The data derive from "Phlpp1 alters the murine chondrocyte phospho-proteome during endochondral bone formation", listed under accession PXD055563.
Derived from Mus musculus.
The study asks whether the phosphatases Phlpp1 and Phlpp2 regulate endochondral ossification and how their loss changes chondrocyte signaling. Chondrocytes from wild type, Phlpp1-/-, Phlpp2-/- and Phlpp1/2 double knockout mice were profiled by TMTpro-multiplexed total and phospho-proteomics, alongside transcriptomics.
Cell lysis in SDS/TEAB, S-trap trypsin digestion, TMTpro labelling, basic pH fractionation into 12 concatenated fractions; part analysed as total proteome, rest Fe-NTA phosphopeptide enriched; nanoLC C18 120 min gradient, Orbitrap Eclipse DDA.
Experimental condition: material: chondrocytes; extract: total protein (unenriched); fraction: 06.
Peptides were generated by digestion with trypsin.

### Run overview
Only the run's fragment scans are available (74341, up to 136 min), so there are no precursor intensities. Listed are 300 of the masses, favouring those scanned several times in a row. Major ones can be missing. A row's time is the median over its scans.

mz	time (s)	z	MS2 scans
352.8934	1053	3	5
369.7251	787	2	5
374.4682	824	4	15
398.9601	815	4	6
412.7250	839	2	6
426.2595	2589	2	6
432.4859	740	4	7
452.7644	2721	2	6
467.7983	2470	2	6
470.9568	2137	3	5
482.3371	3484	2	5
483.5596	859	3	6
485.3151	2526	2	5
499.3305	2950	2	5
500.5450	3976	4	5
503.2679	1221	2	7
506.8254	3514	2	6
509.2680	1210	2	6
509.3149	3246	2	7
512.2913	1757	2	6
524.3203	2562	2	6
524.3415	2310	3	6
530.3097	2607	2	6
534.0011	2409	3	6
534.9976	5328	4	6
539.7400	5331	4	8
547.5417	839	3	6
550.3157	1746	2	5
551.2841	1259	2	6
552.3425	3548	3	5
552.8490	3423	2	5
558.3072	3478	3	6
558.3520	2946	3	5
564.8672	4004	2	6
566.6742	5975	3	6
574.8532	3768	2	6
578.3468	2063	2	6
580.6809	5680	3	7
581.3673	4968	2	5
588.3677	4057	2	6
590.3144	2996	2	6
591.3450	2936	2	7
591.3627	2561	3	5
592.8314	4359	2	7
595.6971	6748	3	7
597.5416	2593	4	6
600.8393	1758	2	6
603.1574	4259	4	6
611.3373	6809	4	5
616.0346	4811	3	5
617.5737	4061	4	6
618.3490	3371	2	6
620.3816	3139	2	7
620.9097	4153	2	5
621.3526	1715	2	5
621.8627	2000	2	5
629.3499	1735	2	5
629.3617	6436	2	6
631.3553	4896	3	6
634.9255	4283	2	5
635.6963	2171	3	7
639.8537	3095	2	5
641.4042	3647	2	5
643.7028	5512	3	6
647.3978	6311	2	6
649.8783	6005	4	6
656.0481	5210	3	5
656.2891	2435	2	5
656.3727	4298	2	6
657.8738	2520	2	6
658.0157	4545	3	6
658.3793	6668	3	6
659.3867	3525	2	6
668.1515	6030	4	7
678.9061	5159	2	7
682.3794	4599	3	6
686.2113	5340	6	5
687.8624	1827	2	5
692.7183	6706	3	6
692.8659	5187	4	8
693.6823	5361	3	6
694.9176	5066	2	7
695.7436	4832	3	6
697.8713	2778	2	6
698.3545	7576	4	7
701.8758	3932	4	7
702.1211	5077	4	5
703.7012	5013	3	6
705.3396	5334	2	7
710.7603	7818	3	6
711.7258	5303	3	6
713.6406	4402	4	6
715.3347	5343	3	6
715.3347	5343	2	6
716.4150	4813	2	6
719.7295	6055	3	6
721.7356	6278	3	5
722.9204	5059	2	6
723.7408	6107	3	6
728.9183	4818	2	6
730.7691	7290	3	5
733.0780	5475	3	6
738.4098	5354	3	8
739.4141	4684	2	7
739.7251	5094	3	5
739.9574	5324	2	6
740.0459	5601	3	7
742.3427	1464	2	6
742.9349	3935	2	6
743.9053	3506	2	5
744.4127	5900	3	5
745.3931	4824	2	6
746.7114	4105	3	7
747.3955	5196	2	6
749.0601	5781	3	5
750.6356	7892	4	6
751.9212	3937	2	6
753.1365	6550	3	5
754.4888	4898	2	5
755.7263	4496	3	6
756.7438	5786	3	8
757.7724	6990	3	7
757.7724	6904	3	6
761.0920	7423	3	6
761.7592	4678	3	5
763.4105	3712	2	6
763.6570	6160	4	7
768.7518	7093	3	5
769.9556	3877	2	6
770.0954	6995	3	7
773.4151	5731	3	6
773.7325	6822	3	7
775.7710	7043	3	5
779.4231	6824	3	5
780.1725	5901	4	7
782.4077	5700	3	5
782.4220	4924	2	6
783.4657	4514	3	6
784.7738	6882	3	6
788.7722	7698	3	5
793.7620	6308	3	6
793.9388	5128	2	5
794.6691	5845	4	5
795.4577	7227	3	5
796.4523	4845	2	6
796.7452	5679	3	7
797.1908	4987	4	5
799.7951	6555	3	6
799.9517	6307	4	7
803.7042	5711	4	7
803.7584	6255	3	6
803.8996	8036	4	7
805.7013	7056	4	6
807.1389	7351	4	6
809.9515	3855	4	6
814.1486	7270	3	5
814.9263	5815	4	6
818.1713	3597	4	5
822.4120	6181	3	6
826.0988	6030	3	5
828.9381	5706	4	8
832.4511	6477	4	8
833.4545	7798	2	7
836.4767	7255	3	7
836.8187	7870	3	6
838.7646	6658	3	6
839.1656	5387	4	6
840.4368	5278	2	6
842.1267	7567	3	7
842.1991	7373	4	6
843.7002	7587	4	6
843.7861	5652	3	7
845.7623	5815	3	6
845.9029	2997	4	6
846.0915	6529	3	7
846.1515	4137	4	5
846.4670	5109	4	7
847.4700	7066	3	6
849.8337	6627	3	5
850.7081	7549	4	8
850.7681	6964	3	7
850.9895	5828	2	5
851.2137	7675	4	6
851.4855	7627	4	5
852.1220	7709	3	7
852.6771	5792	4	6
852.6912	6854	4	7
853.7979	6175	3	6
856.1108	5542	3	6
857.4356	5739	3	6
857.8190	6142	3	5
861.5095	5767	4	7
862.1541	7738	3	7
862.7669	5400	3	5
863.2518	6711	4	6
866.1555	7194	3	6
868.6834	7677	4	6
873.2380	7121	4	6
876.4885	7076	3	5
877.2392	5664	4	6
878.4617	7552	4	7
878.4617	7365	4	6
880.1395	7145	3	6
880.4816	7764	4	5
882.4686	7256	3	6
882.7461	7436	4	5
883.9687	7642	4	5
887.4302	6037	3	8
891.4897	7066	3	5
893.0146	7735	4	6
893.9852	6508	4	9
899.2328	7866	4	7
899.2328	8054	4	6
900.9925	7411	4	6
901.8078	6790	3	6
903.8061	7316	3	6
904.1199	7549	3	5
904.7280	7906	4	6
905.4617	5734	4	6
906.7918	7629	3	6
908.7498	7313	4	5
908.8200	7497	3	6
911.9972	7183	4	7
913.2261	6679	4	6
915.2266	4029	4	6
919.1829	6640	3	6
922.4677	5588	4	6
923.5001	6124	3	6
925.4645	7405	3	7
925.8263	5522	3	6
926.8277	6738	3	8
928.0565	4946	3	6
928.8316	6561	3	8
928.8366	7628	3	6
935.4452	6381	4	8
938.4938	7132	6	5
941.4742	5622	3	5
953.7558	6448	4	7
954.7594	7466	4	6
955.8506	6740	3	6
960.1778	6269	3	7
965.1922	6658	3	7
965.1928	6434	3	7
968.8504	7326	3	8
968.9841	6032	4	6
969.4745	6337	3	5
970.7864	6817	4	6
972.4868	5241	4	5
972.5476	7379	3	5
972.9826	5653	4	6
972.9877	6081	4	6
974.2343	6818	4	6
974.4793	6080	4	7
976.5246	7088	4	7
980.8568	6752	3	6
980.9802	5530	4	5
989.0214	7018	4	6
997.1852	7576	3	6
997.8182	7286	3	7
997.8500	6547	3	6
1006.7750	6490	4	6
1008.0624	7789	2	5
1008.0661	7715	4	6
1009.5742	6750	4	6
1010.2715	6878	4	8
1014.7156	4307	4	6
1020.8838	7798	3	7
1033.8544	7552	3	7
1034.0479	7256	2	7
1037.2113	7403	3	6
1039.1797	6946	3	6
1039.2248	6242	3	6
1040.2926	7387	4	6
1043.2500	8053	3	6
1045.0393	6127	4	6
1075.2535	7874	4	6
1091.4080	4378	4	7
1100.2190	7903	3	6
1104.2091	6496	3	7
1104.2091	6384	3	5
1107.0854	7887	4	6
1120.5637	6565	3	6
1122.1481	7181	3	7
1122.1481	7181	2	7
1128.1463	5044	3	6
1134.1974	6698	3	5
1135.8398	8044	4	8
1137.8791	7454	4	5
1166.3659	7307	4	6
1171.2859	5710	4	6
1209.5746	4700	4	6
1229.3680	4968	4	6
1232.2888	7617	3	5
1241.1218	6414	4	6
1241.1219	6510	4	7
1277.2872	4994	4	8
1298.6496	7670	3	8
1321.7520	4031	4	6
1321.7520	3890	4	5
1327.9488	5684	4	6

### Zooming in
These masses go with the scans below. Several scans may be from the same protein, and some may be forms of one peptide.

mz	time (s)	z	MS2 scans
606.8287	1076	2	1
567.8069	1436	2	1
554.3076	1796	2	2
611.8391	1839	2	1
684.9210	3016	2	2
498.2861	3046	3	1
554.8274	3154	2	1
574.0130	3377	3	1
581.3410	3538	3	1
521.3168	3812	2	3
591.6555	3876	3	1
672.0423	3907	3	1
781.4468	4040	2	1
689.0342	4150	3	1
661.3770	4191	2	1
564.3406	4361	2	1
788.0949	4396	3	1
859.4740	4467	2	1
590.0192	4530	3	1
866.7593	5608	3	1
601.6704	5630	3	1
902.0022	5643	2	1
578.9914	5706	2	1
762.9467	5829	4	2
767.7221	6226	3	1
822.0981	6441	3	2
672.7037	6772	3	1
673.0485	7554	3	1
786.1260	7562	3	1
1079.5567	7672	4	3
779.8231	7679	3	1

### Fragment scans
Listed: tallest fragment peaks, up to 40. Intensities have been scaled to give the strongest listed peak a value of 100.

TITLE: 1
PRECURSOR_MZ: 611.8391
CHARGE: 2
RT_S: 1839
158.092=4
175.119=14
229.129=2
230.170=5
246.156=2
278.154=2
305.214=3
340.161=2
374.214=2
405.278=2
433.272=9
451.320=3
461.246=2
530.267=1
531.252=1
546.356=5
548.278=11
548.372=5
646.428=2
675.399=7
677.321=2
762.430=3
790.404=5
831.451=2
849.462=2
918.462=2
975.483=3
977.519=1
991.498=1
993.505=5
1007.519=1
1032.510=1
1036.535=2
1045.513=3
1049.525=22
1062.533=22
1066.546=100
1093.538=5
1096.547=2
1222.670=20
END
Fragment annotation:
- y1-NH3, 158.092
- y1, 175.119
- y2-NH3, 229.129
- y2, 246.156
- intact tag, 305.214
- y3, 374.214
- a1, 405.278
- b1, 433.272
- y4, 461.246
- y5-H2O, 530.267
- y5-NH3, 531.252
- b2, 546.356
- y5, 548.278
- b3, 675.399
- y6, 677.321
- b4, 762.430
- y7, 790.404
- b5-H2O, 831.451
- b5, 849.462
- b6, 977.519
- prec, 1222.670
What it could be:
  [+304.2071]-QLESSQAR (0.99)
Protein: E3 ubiquitin-protein ligase UBR4 (Ubr4, A2AN08)

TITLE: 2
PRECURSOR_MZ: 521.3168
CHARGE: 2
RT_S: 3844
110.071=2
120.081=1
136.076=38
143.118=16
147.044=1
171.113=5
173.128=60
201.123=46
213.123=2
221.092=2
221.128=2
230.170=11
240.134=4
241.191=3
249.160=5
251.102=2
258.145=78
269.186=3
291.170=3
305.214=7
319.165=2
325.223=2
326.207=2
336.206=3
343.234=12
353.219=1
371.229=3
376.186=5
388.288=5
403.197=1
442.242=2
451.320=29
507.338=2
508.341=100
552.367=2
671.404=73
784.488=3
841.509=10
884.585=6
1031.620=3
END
Fragment annotation:
- imm Y, 136.076
- internal LG-CO, 143.118
- internal LG, 171.113
- a2, 173.128
- b2, 201.123
- internal YG, 221.092
- b3-H2O, 240.134
- b3, 258.145
- intact tag, 305.214
- a4, 343.234
- b4-H2O, 353.219
- b4, 371.229
- y1, 451.320
- y2, 508.341
- y3, 671.404
- y4, 784.488
- y5, 841.509
What it could be:
  SLGLYGK[+304.2071] (0.98)
Protein: Glutathione S-transferase P 2 (Gstp2, P46425) (or a close relative)

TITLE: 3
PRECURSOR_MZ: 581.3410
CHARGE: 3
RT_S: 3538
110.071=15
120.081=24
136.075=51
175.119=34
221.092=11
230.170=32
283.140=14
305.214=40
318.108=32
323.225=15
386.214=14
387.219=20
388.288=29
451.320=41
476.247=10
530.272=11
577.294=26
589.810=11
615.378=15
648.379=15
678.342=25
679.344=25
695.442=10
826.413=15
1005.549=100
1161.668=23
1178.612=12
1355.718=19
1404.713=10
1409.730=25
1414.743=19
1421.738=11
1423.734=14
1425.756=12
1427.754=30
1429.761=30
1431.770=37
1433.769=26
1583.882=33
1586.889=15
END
Fragment annotation:
- imm F, 120.081
- intact tag, 305.214
- y1, 451.320
- b8^2, 589.810
- b3-NH3, 648.379
- b8, 1178.612
What it could be:
  [+304.2071]-GFRPASEEIK[+304.2071] (0.50)
Protein: Terminal nucleotidyltransferase 5A (Tent5a, D3Z5S8), if the peptide is right

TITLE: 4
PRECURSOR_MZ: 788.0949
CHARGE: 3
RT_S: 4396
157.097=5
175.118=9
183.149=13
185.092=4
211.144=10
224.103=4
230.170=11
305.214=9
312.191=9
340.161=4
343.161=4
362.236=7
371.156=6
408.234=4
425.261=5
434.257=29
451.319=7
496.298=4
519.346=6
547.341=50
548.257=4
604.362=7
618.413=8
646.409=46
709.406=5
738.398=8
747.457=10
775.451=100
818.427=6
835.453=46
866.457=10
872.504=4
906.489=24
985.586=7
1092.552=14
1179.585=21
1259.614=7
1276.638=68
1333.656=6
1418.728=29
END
Fragment annotation:
- internal PS-CO, 157.097
- y1, 175.118
- internal PL-CO, 183.149
- internal PS, 185.092
- internal PL, 211.144
- intact tag, 305.214
- internal PLT, 312.191
- internal PNQ, 340.161
- internal TPSG, 343.161
- internal PSGE, 371.156
- y3-NH3, 408.234
- y3, 425.261
- b1, 434.257
- y4, 496.298
- a2, 519.346
- b2, 547.341
- internal PNQAH, 548.257
- a3, 618.413
- b3, 646.409
- y6, 738.398
- a4, 747.457
- b4, 775.451
- y7-NH3, 818.427
- y7, 835.453
- b5, 872.504
- y8, 906.489
- b6, 985.586
- y10, 1092.552
- y11, 1179.585
- y12-NH3, 1259.614
- y12, 1276.638
What it could be:
  [+304.2071]-ELVEPLTPSGEAPNQAHLR (0.99)
Protein: Epidermal growth factor receptor (Egfr, Q01279)

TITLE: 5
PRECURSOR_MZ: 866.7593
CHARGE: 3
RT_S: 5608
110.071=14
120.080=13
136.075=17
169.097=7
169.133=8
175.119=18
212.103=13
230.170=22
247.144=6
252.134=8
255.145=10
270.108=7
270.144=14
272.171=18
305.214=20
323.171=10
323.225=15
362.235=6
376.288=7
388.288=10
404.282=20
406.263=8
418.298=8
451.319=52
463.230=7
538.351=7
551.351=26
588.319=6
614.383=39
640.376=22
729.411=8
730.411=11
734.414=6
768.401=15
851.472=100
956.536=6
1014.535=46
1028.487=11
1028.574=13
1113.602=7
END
Fragment annotation: no assignments
What it could be: unassigned

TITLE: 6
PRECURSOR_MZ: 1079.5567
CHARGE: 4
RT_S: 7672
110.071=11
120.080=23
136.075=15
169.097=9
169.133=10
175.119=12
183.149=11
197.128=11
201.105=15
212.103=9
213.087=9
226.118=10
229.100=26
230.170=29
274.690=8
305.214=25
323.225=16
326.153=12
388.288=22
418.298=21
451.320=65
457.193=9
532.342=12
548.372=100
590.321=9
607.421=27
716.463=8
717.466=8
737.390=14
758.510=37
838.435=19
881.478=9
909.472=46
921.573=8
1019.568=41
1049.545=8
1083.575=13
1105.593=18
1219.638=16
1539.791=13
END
Fragment annotation:
- imm F, 120.080
- imm Y, 136.075
- internal AP, 169.097
- internal PV-CO, 169.133
- internal PV, 197.128
- internal PM-CO, 201.105
- internal PN, 212.103
- internal PD, 213.087
- internal PM, 229.100
- y2^2, 274.690
- intact tag, 305.214
- internal PMP, 326.153
- y1, 451.320
- internal PMPM, 457.193
- y2, 548.372
- b5, 590.321
- b6, 737.390
- y4, 758.510
- b7, 838.435
- a8, 881.478
- b8, 909.472
- y5, 921.573
- b10, 1105.593
- b12, 1219.638
- y26-H2O^2, 1539.791
What it could be:
  [+304.2071]-GGGGGFTAPVGGPDGIVPMPMPMPMPSPNAPFAYPLPK[+304.2071] (0.90)
Protein: IST1 homolog (Ist1, Q9CX00)

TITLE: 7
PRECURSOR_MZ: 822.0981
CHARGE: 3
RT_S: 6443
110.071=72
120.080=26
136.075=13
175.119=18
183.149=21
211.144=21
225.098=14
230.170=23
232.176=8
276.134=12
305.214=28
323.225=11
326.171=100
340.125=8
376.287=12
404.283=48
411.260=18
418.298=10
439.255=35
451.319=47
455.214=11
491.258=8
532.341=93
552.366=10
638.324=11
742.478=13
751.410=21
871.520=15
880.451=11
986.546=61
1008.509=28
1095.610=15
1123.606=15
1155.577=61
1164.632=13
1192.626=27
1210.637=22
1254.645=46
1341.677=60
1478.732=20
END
Fragment annotation:
- imm H, 110.071
- imm F, 120.080
- y1, 175.119
- internal PL-CO, 183.149
- internal PL, 211.144
- internal HS, 225.098
- internal FQ, 276.134
- intact tag, 305.214
- internal DHS, 340.125
- a1, 376.287
- b1, 404.283
- internal PLED, 455.214
- y4, 491.258
- b2, 532.341
- y5, 638.324
- b4, 742.478
- y6, 751.410
- b5, 871.520
- y7, 880.451
- b6, 986.546
- y8, 1008.509
- a7, 1095.610
- b7, 1123.606
- y9, 1155.577
- b8-H2O, 1192.626
- b8, 1210.637
- y10, 1254.645
- y11, 1341.677
- y12, 1478.732
What it could be:
  [+304.2071]-VQPLEDHSVFQELFQTSR (0.99)
Protein: Proliferation marker protein Ki-67 (Mki67, E9PVX6)

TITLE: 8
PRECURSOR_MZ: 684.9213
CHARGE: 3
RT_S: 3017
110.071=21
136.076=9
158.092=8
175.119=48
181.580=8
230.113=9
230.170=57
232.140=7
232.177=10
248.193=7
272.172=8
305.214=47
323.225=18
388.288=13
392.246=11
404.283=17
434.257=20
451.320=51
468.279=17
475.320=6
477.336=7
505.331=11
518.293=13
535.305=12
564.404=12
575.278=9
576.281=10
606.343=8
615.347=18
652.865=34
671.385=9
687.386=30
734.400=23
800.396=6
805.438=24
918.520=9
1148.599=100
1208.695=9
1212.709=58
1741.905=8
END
Fragment annotation: no assignments
What it could be: unassigned

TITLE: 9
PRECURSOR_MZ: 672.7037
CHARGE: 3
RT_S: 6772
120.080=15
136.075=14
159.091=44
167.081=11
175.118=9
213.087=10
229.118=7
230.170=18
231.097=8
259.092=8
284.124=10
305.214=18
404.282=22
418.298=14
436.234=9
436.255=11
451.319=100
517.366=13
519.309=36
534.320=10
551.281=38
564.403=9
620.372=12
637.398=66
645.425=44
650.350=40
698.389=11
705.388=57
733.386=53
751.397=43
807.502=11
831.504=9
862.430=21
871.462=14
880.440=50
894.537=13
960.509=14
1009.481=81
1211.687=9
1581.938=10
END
Fragment annotation:
- imm W, 159.091
- internal TE-H2O, 213.087
- internal TE, 231.097
- internal EE, 259.092
- intact tag, 305.214
- b1, 436.255
- y1, 451.319
- b2, 551.281
- y2-NH3, 620.372
- y2, 637.398
- b3, 650.350
- b4-H2O, 733.386
- b4, 751.397
- y4, 807.502
- b5-H2O, 862.430
- b5, 880.440
- y5, 894.537
- b6, 1009.481
What it could be:
  [+304.2071]-MDVTEEISGLWK[+304.2071] (0.99)
Protein: Proliferation marker protein Ki-67 (Mki67, E9PVX6)

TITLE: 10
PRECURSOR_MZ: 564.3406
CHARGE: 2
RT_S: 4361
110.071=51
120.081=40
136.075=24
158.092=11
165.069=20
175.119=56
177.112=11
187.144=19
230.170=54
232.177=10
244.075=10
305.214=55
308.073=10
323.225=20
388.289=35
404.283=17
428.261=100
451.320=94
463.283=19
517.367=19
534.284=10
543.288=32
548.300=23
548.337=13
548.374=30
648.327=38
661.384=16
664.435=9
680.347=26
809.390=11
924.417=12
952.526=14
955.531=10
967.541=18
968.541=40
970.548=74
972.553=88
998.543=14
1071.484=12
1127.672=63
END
Fragment annotation:
- imm F, 120.081
- y1-NH3, 158.092
- y1, 175.119
- intact tag, 305.214
- b1, 404.283
- b2, 517.367
- b3, 664.435
- prec, 1127.672
What it could be:
  [+304.2071]-VLFTSTR (0.90)
Protein: Histone-lysine N-methyltransferase SETD1A (Setd1a, E9PYH6)

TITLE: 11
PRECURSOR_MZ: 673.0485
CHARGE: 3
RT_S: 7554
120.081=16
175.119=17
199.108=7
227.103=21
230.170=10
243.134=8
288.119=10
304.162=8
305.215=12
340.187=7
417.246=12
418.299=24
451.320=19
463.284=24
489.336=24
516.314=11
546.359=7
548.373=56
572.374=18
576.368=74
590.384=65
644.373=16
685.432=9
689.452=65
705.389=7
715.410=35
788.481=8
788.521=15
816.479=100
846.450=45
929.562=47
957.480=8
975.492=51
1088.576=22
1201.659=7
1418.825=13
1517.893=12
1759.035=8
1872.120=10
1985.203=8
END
Fragment annotation:
- y1, 175.119
- internal TP, 199.108
- internal PE, 227.103
- internal EL, 243.134
- y2, 304.162
- intact tag, 305.215
- internal PEL, 340.187
- y3, 417.246
- b1, 418.299
- b2, 489.336
- y4, 516.314
- b3-H2O, 572.374
- b3, 590.384
- y5, 644.373
- y6, 715.410
- a5, 788.481
- b5, 816.479
- y7, 846.450
- b6, 929.562
- y8-H2O, 957.480
- y8, 975.492
- y9, 1088.576
- y10, 1201.659
What it could be:
  [+304.2071]-LATPELLEMAQVLER (0.99)
Protein: eEF1A lysine and N-terminal methyltransferase (Mettl13, Q91YR5)

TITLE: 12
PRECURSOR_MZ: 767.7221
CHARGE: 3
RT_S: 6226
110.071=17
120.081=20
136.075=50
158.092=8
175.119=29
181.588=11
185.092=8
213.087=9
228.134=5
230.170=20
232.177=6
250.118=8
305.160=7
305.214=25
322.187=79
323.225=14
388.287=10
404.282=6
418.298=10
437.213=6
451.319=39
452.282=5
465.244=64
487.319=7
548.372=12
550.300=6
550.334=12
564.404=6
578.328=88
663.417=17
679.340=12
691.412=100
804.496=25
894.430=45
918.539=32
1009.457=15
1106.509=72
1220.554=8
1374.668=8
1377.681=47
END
Fragment annotation:
- imm F, 120.081
- imm Y, 136.075
- y1-NH3, 158.092
- y1, 175.119
- internal PD-CO, 185.092
- internal PD, 213.087
- internal IN, 228.134
- y2-NH3, 305.160
- intact tag, 305.214
- y2, 322.187
- y3, 437.213
- b1, 465.244
- y4, 550.300
- a2, 550.334
- b2, 578.328
- a3, 663.417
- y5, 679.340
- b3, 691.412
- b4, 804.496
- y7, 894.430
- b5, 918.539
- y8, 1009.457
- y9, 1106.509
- y10, 1220.554
What it could be:
  [+304.2071]-C[+57.0215]LLINYNPDSQELDFR (0.99)
Protein: Suppressor of SWI4 1 homolog (Ppan, Q91YU8)

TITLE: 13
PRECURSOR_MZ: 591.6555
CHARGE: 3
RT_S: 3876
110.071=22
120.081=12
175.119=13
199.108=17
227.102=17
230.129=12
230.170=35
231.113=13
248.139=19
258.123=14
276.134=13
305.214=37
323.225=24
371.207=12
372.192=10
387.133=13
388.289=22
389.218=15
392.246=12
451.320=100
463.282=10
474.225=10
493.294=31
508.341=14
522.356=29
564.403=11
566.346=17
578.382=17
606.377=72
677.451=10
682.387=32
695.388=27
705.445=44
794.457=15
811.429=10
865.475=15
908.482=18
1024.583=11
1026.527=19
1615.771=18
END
Fragment annotation:
- internal PE-CO, 199.108
- internal PE, 227.102
- intact tag, 305.214
- internal C[+57.0215]PE, 387.133
- b1, 392.246
- y1, 451.320
- b2, 493.294
- y2, 522.356
- a3, 578.382
- b3, 606.377
- a4, 677.451
- y3, 682.387
- b4, 705.445
- y4, 811.429
- b5, 865.475
- y5, 908.482
What it could be:
  [+304.2071]-STLVC[+57.0215]PEC[+57.0215]AK[+304.2071] (0.99)
Protein: Ubiquitin carboxyl-terminal hydrolase 15 (Usp15, Q8R5H1) (or a close relative)

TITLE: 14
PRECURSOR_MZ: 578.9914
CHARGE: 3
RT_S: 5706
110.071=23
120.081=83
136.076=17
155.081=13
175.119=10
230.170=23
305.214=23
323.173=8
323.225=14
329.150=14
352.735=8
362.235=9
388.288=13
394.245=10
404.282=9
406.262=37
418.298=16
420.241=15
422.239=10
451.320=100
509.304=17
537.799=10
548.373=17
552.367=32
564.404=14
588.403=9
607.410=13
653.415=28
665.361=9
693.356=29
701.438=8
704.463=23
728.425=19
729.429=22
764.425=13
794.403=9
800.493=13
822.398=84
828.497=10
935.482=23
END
Fragment annotation:
- imm F, 120.081
- intact tag, 305.214
- b1, 420.241
- y1, 451.320
- y2, 552.367
- y3, 653.415
- a3, 665.361
- b3, 693.356
- a4, 794.403
- b4, 822.398
- b5, 935.482
What it could be:
  [+304.2071]-DC[+57.0215]IELFTTK[+304.2071] (0.99)
Protein: Ubiquitin carboxyl-terminal hydrolase 15 (Usp15, Q8R5H1)

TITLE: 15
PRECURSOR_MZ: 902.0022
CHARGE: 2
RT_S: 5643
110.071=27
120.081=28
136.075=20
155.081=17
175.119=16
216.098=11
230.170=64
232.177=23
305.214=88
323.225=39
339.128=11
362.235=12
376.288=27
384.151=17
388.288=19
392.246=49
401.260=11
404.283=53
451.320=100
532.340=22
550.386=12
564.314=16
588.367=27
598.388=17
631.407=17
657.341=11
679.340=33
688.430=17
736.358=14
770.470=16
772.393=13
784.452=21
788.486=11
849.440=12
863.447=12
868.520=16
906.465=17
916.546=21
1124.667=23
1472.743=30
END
Fragment annotation:
- imm F, 120.081
- intact tag, 305.214
- a1, 376.288
- b1, 404.283
- y1, 451.320
- b2, 564.314
- y2, 598.388
- b3, 679.340
- b4, 736.358
- y4, 784.452
- b5, 849.440
- b6, 906.465
- y8, 1124.667
What it could be:
  [+304.2071]-VC[+57.0215]N[+0.9840]GIGIGEFK[+304.2071] (0.99)
Protein: Epidermal growth factor receptor (Egfr, Q01279)

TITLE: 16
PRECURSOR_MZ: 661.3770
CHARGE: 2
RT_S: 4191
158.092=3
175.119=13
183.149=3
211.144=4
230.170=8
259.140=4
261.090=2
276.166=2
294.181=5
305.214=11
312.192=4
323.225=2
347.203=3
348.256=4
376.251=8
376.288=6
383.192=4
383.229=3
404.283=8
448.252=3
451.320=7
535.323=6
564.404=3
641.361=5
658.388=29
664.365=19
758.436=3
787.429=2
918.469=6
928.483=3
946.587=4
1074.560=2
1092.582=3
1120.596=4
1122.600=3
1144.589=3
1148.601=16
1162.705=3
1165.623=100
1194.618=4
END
Fragment annotation:
- y1-NH3, 158.092
- y1, 175.119
- y2-NH3, 259.140
- y2, 276.166
- internal PLT-H2O, 294.181
- intact tag, 305.214
- internal PLT, 312.192
- y3, 347.203
- a1, 376.288
- internal PLTA, 383.229
- b1, 404.283
- y4, 448.252
- b2, 535.323
- y6-NH3, 641.361
- y6, 658.388
- b3, 664.365
- y7, 787.429
- y8, 918.469
What it could be:
  [+304.2071]-VMEPLTATR (0.99)
Protein: Suppressor of SWI4 1 homolog (Ppan, Q91YU8)

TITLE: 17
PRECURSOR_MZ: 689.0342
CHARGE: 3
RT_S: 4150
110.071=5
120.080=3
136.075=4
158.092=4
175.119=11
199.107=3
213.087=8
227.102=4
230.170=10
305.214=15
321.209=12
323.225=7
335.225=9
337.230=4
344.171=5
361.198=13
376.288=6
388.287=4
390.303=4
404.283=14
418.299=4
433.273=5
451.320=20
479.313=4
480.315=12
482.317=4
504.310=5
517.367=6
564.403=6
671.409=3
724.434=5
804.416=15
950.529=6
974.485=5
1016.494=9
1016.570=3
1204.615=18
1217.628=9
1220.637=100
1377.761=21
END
Fragment annotation:
- intact tag, 305.214
- b2, 433.273
- y1, 451.320
- b3, 504.310
- y2, 564.403
- y3, 724.434
- b6, 804.416
- y5, 950.529
- b8, 1016.494
What it could be:
  [+304.2071]-AGAQGDPDVPEC[+57.0215]LK[+304.2071] (0.99)
Protein: E3 ubiquitin-protein ligase UBR4 (Ubr4, A2AN08)

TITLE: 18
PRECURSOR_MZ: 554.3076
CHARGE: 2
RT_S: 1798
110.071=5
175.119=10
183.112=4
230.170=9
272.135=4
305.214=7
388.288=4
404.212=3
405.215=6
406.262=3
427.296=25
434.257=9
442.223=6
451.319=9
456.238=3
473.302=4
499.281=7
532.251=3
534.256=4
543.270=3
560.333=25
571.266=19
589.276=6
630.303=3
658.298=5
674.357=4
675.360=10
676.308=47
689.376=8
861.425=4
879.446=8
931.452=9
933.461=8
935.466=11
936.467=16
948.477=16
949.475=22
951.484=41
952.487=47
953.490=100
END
Fragment annotation:
- y1, 175.119
- y2-NH3, 272.135
- intact tag, 305.214
- a1, 406.262
- b1, 434.257
- y5-H2O, 543.270
- y6, 674.357
What it could be:
  [+304.2071]-EIGNTNR (0.80)
  [+304.2071]-ELSGQNR (0.10)
Another sequence also explains some of the peaks.
Protein: tRNA (uracil-5-)-methyltransferase homolog A (Trmt2a, Q8BNV1), if the peptide is right

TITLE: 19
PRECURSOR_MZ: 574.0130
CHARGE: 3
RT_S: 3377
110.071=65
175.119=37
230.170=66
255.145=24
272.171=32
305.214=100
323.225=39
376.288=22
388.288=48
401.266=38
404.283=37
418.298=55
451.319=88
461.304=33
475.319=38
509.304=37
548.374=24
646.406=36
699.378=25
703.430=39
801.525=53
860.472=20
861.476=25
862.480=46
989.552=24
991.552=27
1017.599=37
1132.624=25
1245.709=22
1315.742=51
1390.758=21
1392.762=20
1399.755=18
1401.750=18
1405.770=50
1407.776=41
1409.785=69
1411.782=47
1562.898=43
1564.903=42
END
Fragment annotation:
- y1, 175.119
- y2-NH3, 255.145
- y2, 272.171
- intact tag, 305.214
- a1, 376.288
- y4^2, 401.266
- b1, 404.283
- b2, 475.319
- y6^2, 509.304
- b4, 703.430
- y4, 801.525
- y6, 1017.599
- y7, 1132.624
- y8, 1245.709
What it could be:
  [+304.2071]-VALDSEPK[+304.2071]PR (0.99)
Protein: Proliferation marker protein Ki-67 (Mki67, E9PVX6)

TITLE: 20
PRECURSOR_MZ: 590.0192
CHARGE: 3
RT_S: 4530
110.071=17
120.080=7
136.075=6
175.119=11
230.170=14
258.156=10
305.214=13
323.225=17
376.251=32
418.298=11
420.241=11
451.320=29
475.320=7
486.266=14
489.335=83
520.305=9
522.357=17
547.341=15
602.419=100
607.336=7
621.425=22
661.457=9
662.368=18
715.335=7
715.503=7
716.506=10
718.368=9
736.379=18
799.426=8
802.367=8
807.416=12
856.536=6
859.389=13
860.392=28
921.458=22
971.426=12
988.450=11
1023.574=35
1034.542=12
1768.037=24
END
Fragment annotation:
- intact tag, 305.214
- y1, 451.320
- b3, 520.305
- y2, 522.357
- b4, 607.336
- y3, 621.425
- b5-H2O, 718.368
- b5, 736.379
- b6, 807.416
- b7, 921.458
- b8, 1034.542
- prec, 1768.037
What it could be:
  [+304.2071]-SGASEANLIVAK[+304.2071] (0.99)
Protein: Proliferation marker protein Ki-67 (Mki67, E9PVX6)

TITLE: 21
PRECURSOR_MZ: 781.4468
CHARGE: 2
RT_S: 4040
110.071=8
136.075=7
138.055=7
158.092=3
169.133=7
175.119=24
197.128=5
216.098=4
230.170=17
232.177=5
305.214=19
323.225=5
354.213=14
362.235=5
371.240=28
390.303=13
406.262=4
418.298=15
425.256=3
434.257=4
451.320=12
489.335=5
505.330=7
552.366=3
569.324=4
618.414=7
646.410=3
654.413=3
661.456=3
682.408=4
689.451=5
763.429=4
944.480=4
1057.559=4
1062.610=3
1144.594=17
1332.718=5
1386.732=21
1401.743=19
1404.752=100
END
Fragment annotation:
- y1-NH3, 158.092
- y1, 175.119
- intact tag, 305.214
- y3-NH3, 354.213
- y3, 371.240
- a1, 390.303
- b1, 418.298
- b2, 505.330
- b3, 618.414
- a4, 661.456
- b4, 689.451
- y9, 944.480
- y10, 1057.559
- b8, 1062.610
- y11, 1144.594
What it could be:
  [+304.2071]-ISLASSQAEPVR (0.99)
Protein: Proliferation marker protein Ki-67 (Mki67, E9PVX6)

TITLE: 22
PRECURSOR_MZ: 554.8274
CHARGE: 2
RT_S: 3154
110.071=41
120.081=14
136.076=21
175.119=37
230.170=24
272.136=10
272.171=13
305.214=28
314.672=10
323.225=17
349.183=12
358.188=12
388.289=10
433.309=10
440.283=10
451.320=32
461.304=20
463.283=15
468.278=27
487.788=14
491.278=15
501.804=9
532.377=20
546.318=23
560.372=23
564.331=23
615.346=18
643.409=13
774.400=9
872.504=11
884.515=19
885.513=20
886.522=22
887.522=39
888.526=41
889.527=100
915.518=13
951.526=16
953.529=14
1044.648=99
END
Fragment annotation:
- y1, 175.119
- y2-NH3, 272.136
- intact tag, 305.214
- a2, 433.309
- b2, 461.304
- a3, 532.377
- prec-NH3^2, 546.318
- b3, 560.372
- b4-CH4SO, 643.409
What it could be:
  [+304.2071]-GVVM[+15.9949]LNR (0.90)
Protein: Tyrosine-protein phosphatase non-receptor type 1 (Ptpn1, P35821)

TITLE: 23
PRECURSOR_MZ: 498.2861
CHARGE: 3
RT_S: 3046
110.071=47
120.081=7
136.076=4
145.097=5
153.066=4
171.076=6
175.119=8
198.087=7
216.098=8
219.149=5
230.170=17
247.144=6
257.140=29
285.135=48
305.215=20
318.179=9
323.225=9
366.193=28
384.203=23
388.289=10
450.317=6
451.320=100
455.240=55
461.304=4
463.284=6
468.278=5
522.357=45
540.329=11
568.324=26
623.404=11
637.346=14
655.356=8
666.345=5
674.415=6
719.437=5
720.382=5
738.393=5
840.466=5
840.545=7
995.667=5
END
Fragment annotation: no assignments
What it could be: unidentified

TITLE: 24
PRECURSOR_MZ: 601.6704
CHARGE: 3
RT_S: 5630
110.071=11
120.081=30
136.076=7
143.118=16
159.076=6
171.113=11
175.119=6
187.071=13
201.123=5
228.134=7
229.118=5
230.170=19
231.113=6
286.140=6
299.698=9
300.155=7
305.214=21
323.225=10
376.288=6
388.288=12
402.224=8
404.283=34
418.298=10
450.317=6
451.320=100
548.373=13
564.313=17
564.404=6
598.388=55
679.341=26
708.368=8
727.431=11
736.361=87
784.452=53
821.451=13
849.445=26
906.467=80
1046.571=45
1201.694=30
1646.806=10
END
Same neutral mass as scan 15, at another charge and at about the same time. Shared peaks include that scan's b2, b3, b4, b5, b6, y1, y2 and y4.
Fragment annotation:
- imm F, 120.081
- internal GI-CO, 143.118
- internal GE-CO, 159.076
- internal GI, 171.113
- internal GE, 187.071
- internal GIG, 228.134
- internal N[+0.9840]GI, 286.140
- y2^2, 299.698
- internal IGE, 300.155
- intact tag, 305.214
- a1, 376.288
- b1, 404.283
- y1, 451.320
- b2, 564.313
- y2, 598.388
- b3, 679.341
- a4, 708.368
- y3, 727.431
- b4, 736.361
- y4, 784.452
- a5, 821.451
- b5, 849.445
- b6, 906.467
What it could be:
  [+304.2071]-VC[+57.0215]N[+0.9840]GIGIGEFK[+304.2071] (0.99)
Protein: Epidermal growth factor receptor (Egfr, Q01279)

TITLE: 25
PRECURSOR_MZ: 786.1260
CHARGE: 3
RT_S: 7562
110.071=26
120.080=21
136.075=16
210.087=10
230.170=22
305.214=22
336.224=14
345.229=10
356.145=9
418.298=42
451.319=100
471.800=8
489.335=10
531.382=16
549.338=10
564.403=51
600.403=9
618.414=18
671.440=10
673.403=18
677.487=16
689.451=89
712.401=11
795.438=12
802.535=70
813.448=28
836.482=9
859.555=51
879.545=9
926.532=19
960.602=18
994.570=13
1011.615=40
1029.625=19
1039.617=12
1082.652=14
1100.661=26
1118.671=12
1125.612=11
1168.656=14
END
Fragment annotation:
- intact tag, 305.214
- b1, 418.298
- y1, 451.319
- b2, 531.382
- y2, 564.403
- b3-H2O, 600.403
- b3, 618.414
- b4-H2O, 671.440
- y3, 677.487
- b4, 689.451
- b5, 802.535
- b6, 859.555
- y5, 879.545
- b7, 960.602
- y6, 994.570
- b8-H2O, 1029.625
- b9-H2O, 1100.661
- b9, 1118.671
- y7, 1125.612
What it could be:
  [+304.2071]-LLSAIGTSAIMDSDLLK[+304.2071] (0.99)
Protein: Histone-lysine N-methyltransferase SETD1A (Setd1a, E9PYH6)

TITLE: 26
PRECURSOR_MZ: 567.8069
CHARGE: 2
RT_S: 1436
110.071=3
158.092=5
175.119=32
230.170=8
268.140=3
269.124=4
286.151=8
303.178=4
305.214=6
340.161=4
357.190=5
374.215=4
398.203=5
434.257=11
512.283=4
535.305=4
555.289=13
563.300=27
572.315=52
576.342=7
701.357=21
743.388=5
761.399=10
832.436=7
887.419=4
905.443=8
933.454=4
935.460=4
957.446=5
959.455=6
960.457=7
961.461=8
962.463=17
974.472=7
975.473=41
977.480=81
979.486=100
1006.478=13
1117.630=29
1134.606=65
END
Fragment annotation:
- y1-NH3, 158.092
- y1, 175.119
- y2-NH3, 286.151
- y2, 303.178
- intact tag, 305.214
- y3-NH3, 357.190
- y3, 374.215
- internal PTAQ, 398.203
- b1, 434.257
- a2, 535.305
- y5-NH3, 555.289
- b2, 563.300
- y5, 572.315
- y6, 701.357
- b4-H2O, 743.388
- b4, 761.399
- b5, 832.436
- prec, 1134.606
What it could be:
  [+304.2071]-EEPTAQR (0.99)
Protein: Proliferation marker protein Ki-67 (Mki67, E9PVX6)

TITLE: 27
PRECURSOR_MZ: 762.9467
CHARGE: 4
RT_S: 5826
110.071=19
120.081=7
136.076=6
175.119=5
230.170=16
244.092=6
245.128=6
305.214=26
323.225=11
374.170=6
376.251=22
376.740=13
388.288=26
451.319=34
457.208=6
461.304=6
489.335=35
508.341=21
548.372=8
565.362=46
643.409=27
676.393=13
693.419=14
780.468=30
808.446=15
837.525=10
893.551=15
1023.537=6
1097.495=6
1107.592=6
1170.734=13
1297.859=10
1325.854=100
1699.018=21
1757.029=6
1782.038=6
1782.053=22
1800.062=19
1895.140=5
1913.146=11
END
Fragment annotation:
- imm H, 110.071
- imm F, 120.081
- internal QN[+0.9840], 244.092
- internal PF, 245.128
- intact tag, 305.214
- internal PFE, 374.170
- b1, 376.251
- y1, 451.319
- b2, 489.335
- y2, 508.341
- y3, 565.362
- b4, 643.409
- y4-NH3, 676.393
- y4, 693.419
- b5, 780.468
- y5, 808.446
- internal PGHLK[+304.2071], 837.525
- b6, 893.551
- y7, 1023.537
- a7, 1297.859
- b7, 1325.854
- b10, 1699.018
- b11-H2O, 1782.053
- b11, 1800.062
- b12-H2O, 1895.140
- b12, 1913.146
What it could be:
  [+304.2071]-ALPGHLK[+304.2071]PFETLLSQN[+0.9840]QGGK[+304.2071] (0.99)
Protein: Glutathione S-transferase P 2 (Gstp2, P46425) (or a close relative)

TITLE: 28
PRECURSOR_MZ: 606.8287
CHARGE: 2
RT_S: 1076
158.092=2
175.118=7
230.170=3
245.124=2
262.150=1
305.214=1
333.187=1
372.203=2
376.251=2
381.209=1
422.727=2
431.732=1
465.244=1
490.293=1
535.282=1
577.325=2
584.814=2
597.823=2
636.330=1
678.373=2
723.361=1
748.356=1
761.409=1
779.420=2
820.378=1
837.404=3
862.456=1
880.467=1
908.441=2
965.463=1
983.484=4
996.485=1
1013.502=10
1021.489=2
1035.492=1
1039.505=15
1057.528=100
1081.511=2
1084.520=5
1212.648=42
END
Fragment annotation:
- y1-NH3, 158.092
- y1, 175.118
- y2-NH3, 245.124
- y2, 262.150
- intact tag, 305.214
- y3, 333.187
- b1, 376.251
- b2, 490.293
- y5, 535.282
- b3, 577.325
- prec-H2O^2, 597.823
- y6, 636.330
- b4, 678.373
- y7, 723.361
- b5-H2O, 761.409
- b5, 779.420
- y8-NH3, 820.378
- y8, 837.404
- b6-H2O, 862.456
- b6, 880.467
- prec, 1212.648
What it could be:
  [+304.2071]-ANSTTTASR (0.99)
Protein: Bromodomain-containing protein 3 (Brd3, Q8K2F0)

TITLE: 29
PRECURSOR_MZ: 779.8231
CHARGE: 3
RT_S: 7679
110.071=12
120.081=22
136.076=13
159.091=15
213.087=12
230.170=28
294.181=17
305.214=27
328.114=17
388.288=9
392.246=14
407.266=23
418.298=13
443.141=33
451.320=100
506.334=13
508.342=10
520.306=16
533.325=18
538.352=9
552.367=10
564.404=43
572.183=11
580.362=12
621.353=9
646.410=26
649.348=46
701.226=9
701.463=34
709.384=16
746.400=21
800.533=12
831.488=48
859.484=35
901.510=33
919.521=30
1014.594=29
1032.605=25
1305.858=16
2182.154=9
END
Fragment annotation:
- imm H, 110.071
- imm W, 159.091
- internal PPV, 294.181
- intact tag, 305.214
- internal LPPV, 407.266
- b1, 418.298
- y1, 451.320
- internal PPVLV, 506.334
- b2, 533.325
- y2, 564.404
- b3, 646.410
- y3, 701.463
- y4, 800.533
- b5-H2O, 901.510
- b5, 919.521
- b6-H2O, 1014.594
- b6, 1032.605
- y9, 1305.858
What it could be:
  [+304.2071]-LDLWSLPPVLVVHLK[+304.2071] (0.99)
Protein: Ubiquitin carboxyl-terminal hydrolase 15 (Usp15, Q8R5H1)

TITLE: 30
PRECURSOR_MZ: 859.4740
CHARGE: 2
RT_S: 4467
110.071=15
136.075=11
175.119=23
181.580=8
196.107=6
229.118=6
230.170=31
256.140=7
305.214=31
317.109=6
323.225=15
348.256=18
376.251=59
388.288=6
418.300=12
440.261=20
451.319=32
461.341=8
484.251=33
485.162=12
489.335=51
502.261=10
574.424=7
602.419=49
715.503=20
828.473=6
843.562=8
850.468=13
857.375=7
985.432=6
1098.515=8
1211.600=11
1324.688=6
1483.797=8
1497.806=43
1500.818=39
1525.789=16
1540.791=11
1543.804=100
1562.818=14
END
Fragment annotation: no assignments
What it could be: no reliable match

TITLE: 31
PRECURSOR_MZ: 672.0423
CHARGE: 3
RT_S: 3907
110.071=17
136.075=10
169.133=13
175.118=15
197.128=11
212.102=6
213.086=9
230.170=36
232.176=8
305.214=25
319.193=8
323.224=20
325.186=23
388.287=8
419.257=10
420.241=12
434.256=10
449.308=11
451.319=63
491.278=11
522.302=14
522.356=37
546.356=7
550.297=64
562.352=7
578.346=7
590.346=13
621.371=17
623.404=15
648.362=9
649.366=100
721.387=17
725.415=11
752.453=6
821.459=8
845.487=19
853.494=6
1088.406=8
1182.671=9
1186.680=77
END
Fragment annotation:
- internal VP-CO, 169.133
- internal VP, 197.128
- intact tag, 305.214
- internal PVQ, 325.186
- b2, 419.257
- y1, 451.319
- a3, 522.302
- y2, 522.356
- b3, 550.297
- a4, 621.371
- y3, 623.404
- b4, 649.366
- y4, 752.453
- b6, 845.487
- y5, 853.494
What it could be:
  [+304.2071]-GGMVPVQTSTETAK[+304.2071] (0.99)
Protein: Proliferation marker protein Ki-67 (Mki67, E9PVX6)

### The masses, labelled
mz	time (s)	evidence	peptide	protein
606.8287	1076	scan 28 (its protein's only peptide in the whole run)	[+304.2071]-ANSTTTASR	Brd3 (rests on one peptide)
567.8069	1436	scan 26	[+304.2071]-EEPTAQR	Mki67
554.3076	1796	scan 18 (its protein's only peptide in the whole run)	[+304.2071]-EIGNTNR (uncertain)	Trmt2a, if the peptide is right (rests on one peptide)
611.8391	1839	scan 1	[+304.2071]-QLESSQAR	Ubr4
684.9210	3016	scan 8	unknown	-
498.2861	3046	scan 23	unknown	-
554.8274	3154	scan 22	[+304.2071]-GVVM[+15.9949]LNR	Ptpn1
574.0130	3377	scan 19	[+304.2071]-VALDSEPK[+304.2071]PR	Mki67
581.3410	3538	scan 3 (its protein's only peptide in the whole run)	[+304.2071]-GFRPASEEIK[+304.2071] (only a guess)	Tent5a, if the peptide is right (rests on one peptide)
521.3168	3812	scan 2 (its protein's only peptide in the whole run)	SLGLYGK[+304.2071]	Gstp2 (or a close relative) (rests on one peptide)
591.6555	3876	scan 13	[+304.2071]-STLVC[+57.0215]PEC[+57.0215]AK[+304.2071]	Usp15 (or a close relative)
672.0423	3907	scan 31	[+304.2071]-GGMVPVQTSTETAK[+304.2071]	Mki67
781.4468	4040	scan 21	[+304.2071]-ISLASSQAEPVR	Mki67
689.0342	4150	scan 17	[+304.2071]-AGAQGDPDVPEC[+57.0215]LK[+304.2071]	Ubr4
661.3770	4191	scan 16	[+304.2071]-VMEPLTATR	Ppan
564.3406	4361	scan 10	[+304.2071]-VLFTSTR	Setd1a
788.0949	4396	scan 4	[+304.2071]-ELVEPLTPSGEAPNQAHLR	Egfr
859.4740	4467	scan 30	unknown	-
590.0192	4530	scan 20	[+304.2071]-SGASEANLIVAK[+304.2071]	Mki67
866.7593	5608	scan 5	unknown	-
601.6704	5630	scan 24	[+304.2071]-VC[+57.0215]N[+0.9840]GIGIGEFK[+304.2071]	Egfr
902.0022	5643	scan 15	[+304.2071]-VC[+57.0215]N[+0.9840]GIGIGEFK[+304.2071]	Egfr
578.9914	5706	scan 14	[+304.2071]-DC[+57.0215]IELFTTK[+304.2071]	Usp15
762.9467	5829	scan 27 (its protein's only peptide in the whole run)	[+304.2071]-ALPGHLK[+304.2071]PFETLLSQN[+0.9840]QGGK[+304.2071]	Gstp2 (or a close relative) (rests on one peptide)
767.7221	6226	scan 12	[+304.2071]-C[+57.0215]LLINYNPDSQELDFR	Ppan
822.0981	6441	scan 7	[+304.2071]-VQPLEDHSVFQELFQTSR	Mki67
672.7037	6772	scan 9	[+304.2071]-MDVTEEISGLWK[+304.2071]	Mki67
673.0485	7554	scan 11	[+304.2071]-LATPELLEMAQVLER	Mettl13
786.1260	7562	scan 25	[+304.2071]-LLSAIGTSAIMDSDLLK[+304.2071]	Setd1a
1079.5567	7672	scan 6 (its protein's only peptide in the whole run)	[+304.2071]-GGGGGFTAPVGGPDGIVPMPMPMPMPSPNAPFAYPLPK[+304.2071]	Ist1 (rests on one peptide)
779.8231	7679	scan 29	[+304.2071]-LDLWSLPPVLVVHLK[+304.2071]	Usp15

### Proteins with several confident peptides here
- Scans 1 and 17: 2 peptides of E3 ubiquitin-protein ligase UBR4 (Ubr4, A2AN08). These scans cover residues 768-781 and 1386-1393 of its 5180 residues.
- Scans 2 and 27: 2 peptides of Glutathione S-transferase P 2 (Gstp2, P46425). These scans cover residues 76-82 and 122-141 of its 210 residues. Each could also come from a close relative.
- Scans 4, 15 and 24: 2 peptides of Epidermal growth factor receptor (Egfr, Q01279). These scans cover residues 336-346 and 689-707 of its 1210 residues.
- Scans 7, 9, 19, 20, 21, 26 and 31: 7 peptides of Proliferation marker protein Ki-67 (Mki67, E9PVX6). These scans cover residues 300-313, 588-599, 1610-1621, 1669-1686, 1940-1951, 2676-2682 and 3140-3149 of its 3177 residues.
- Scans 10 and 25: 2 peptides of Histone-lysine N-methyltransferase SETD1A (Setd1a, E9PYH6). These scans cover residues 140-146 and 1552-1568 of its 1716 residues.
- Scans 12 and 16: 2 peptides of Suppressor of SWI4 1 homolog (Ppan, Q91YU8). These scans cover residues 53-61 and 180-195 of its 470 residues.
- Scans 13, 14 and 29: 3 peptides of Ubiquitin carboxyl-terminal hydrolase 15 (Usp15, Q8R5H1). These scans cover residues 444-453, 790-798 and 822-836 of its 981 residues. 1 of the peptides could also come from a close relative.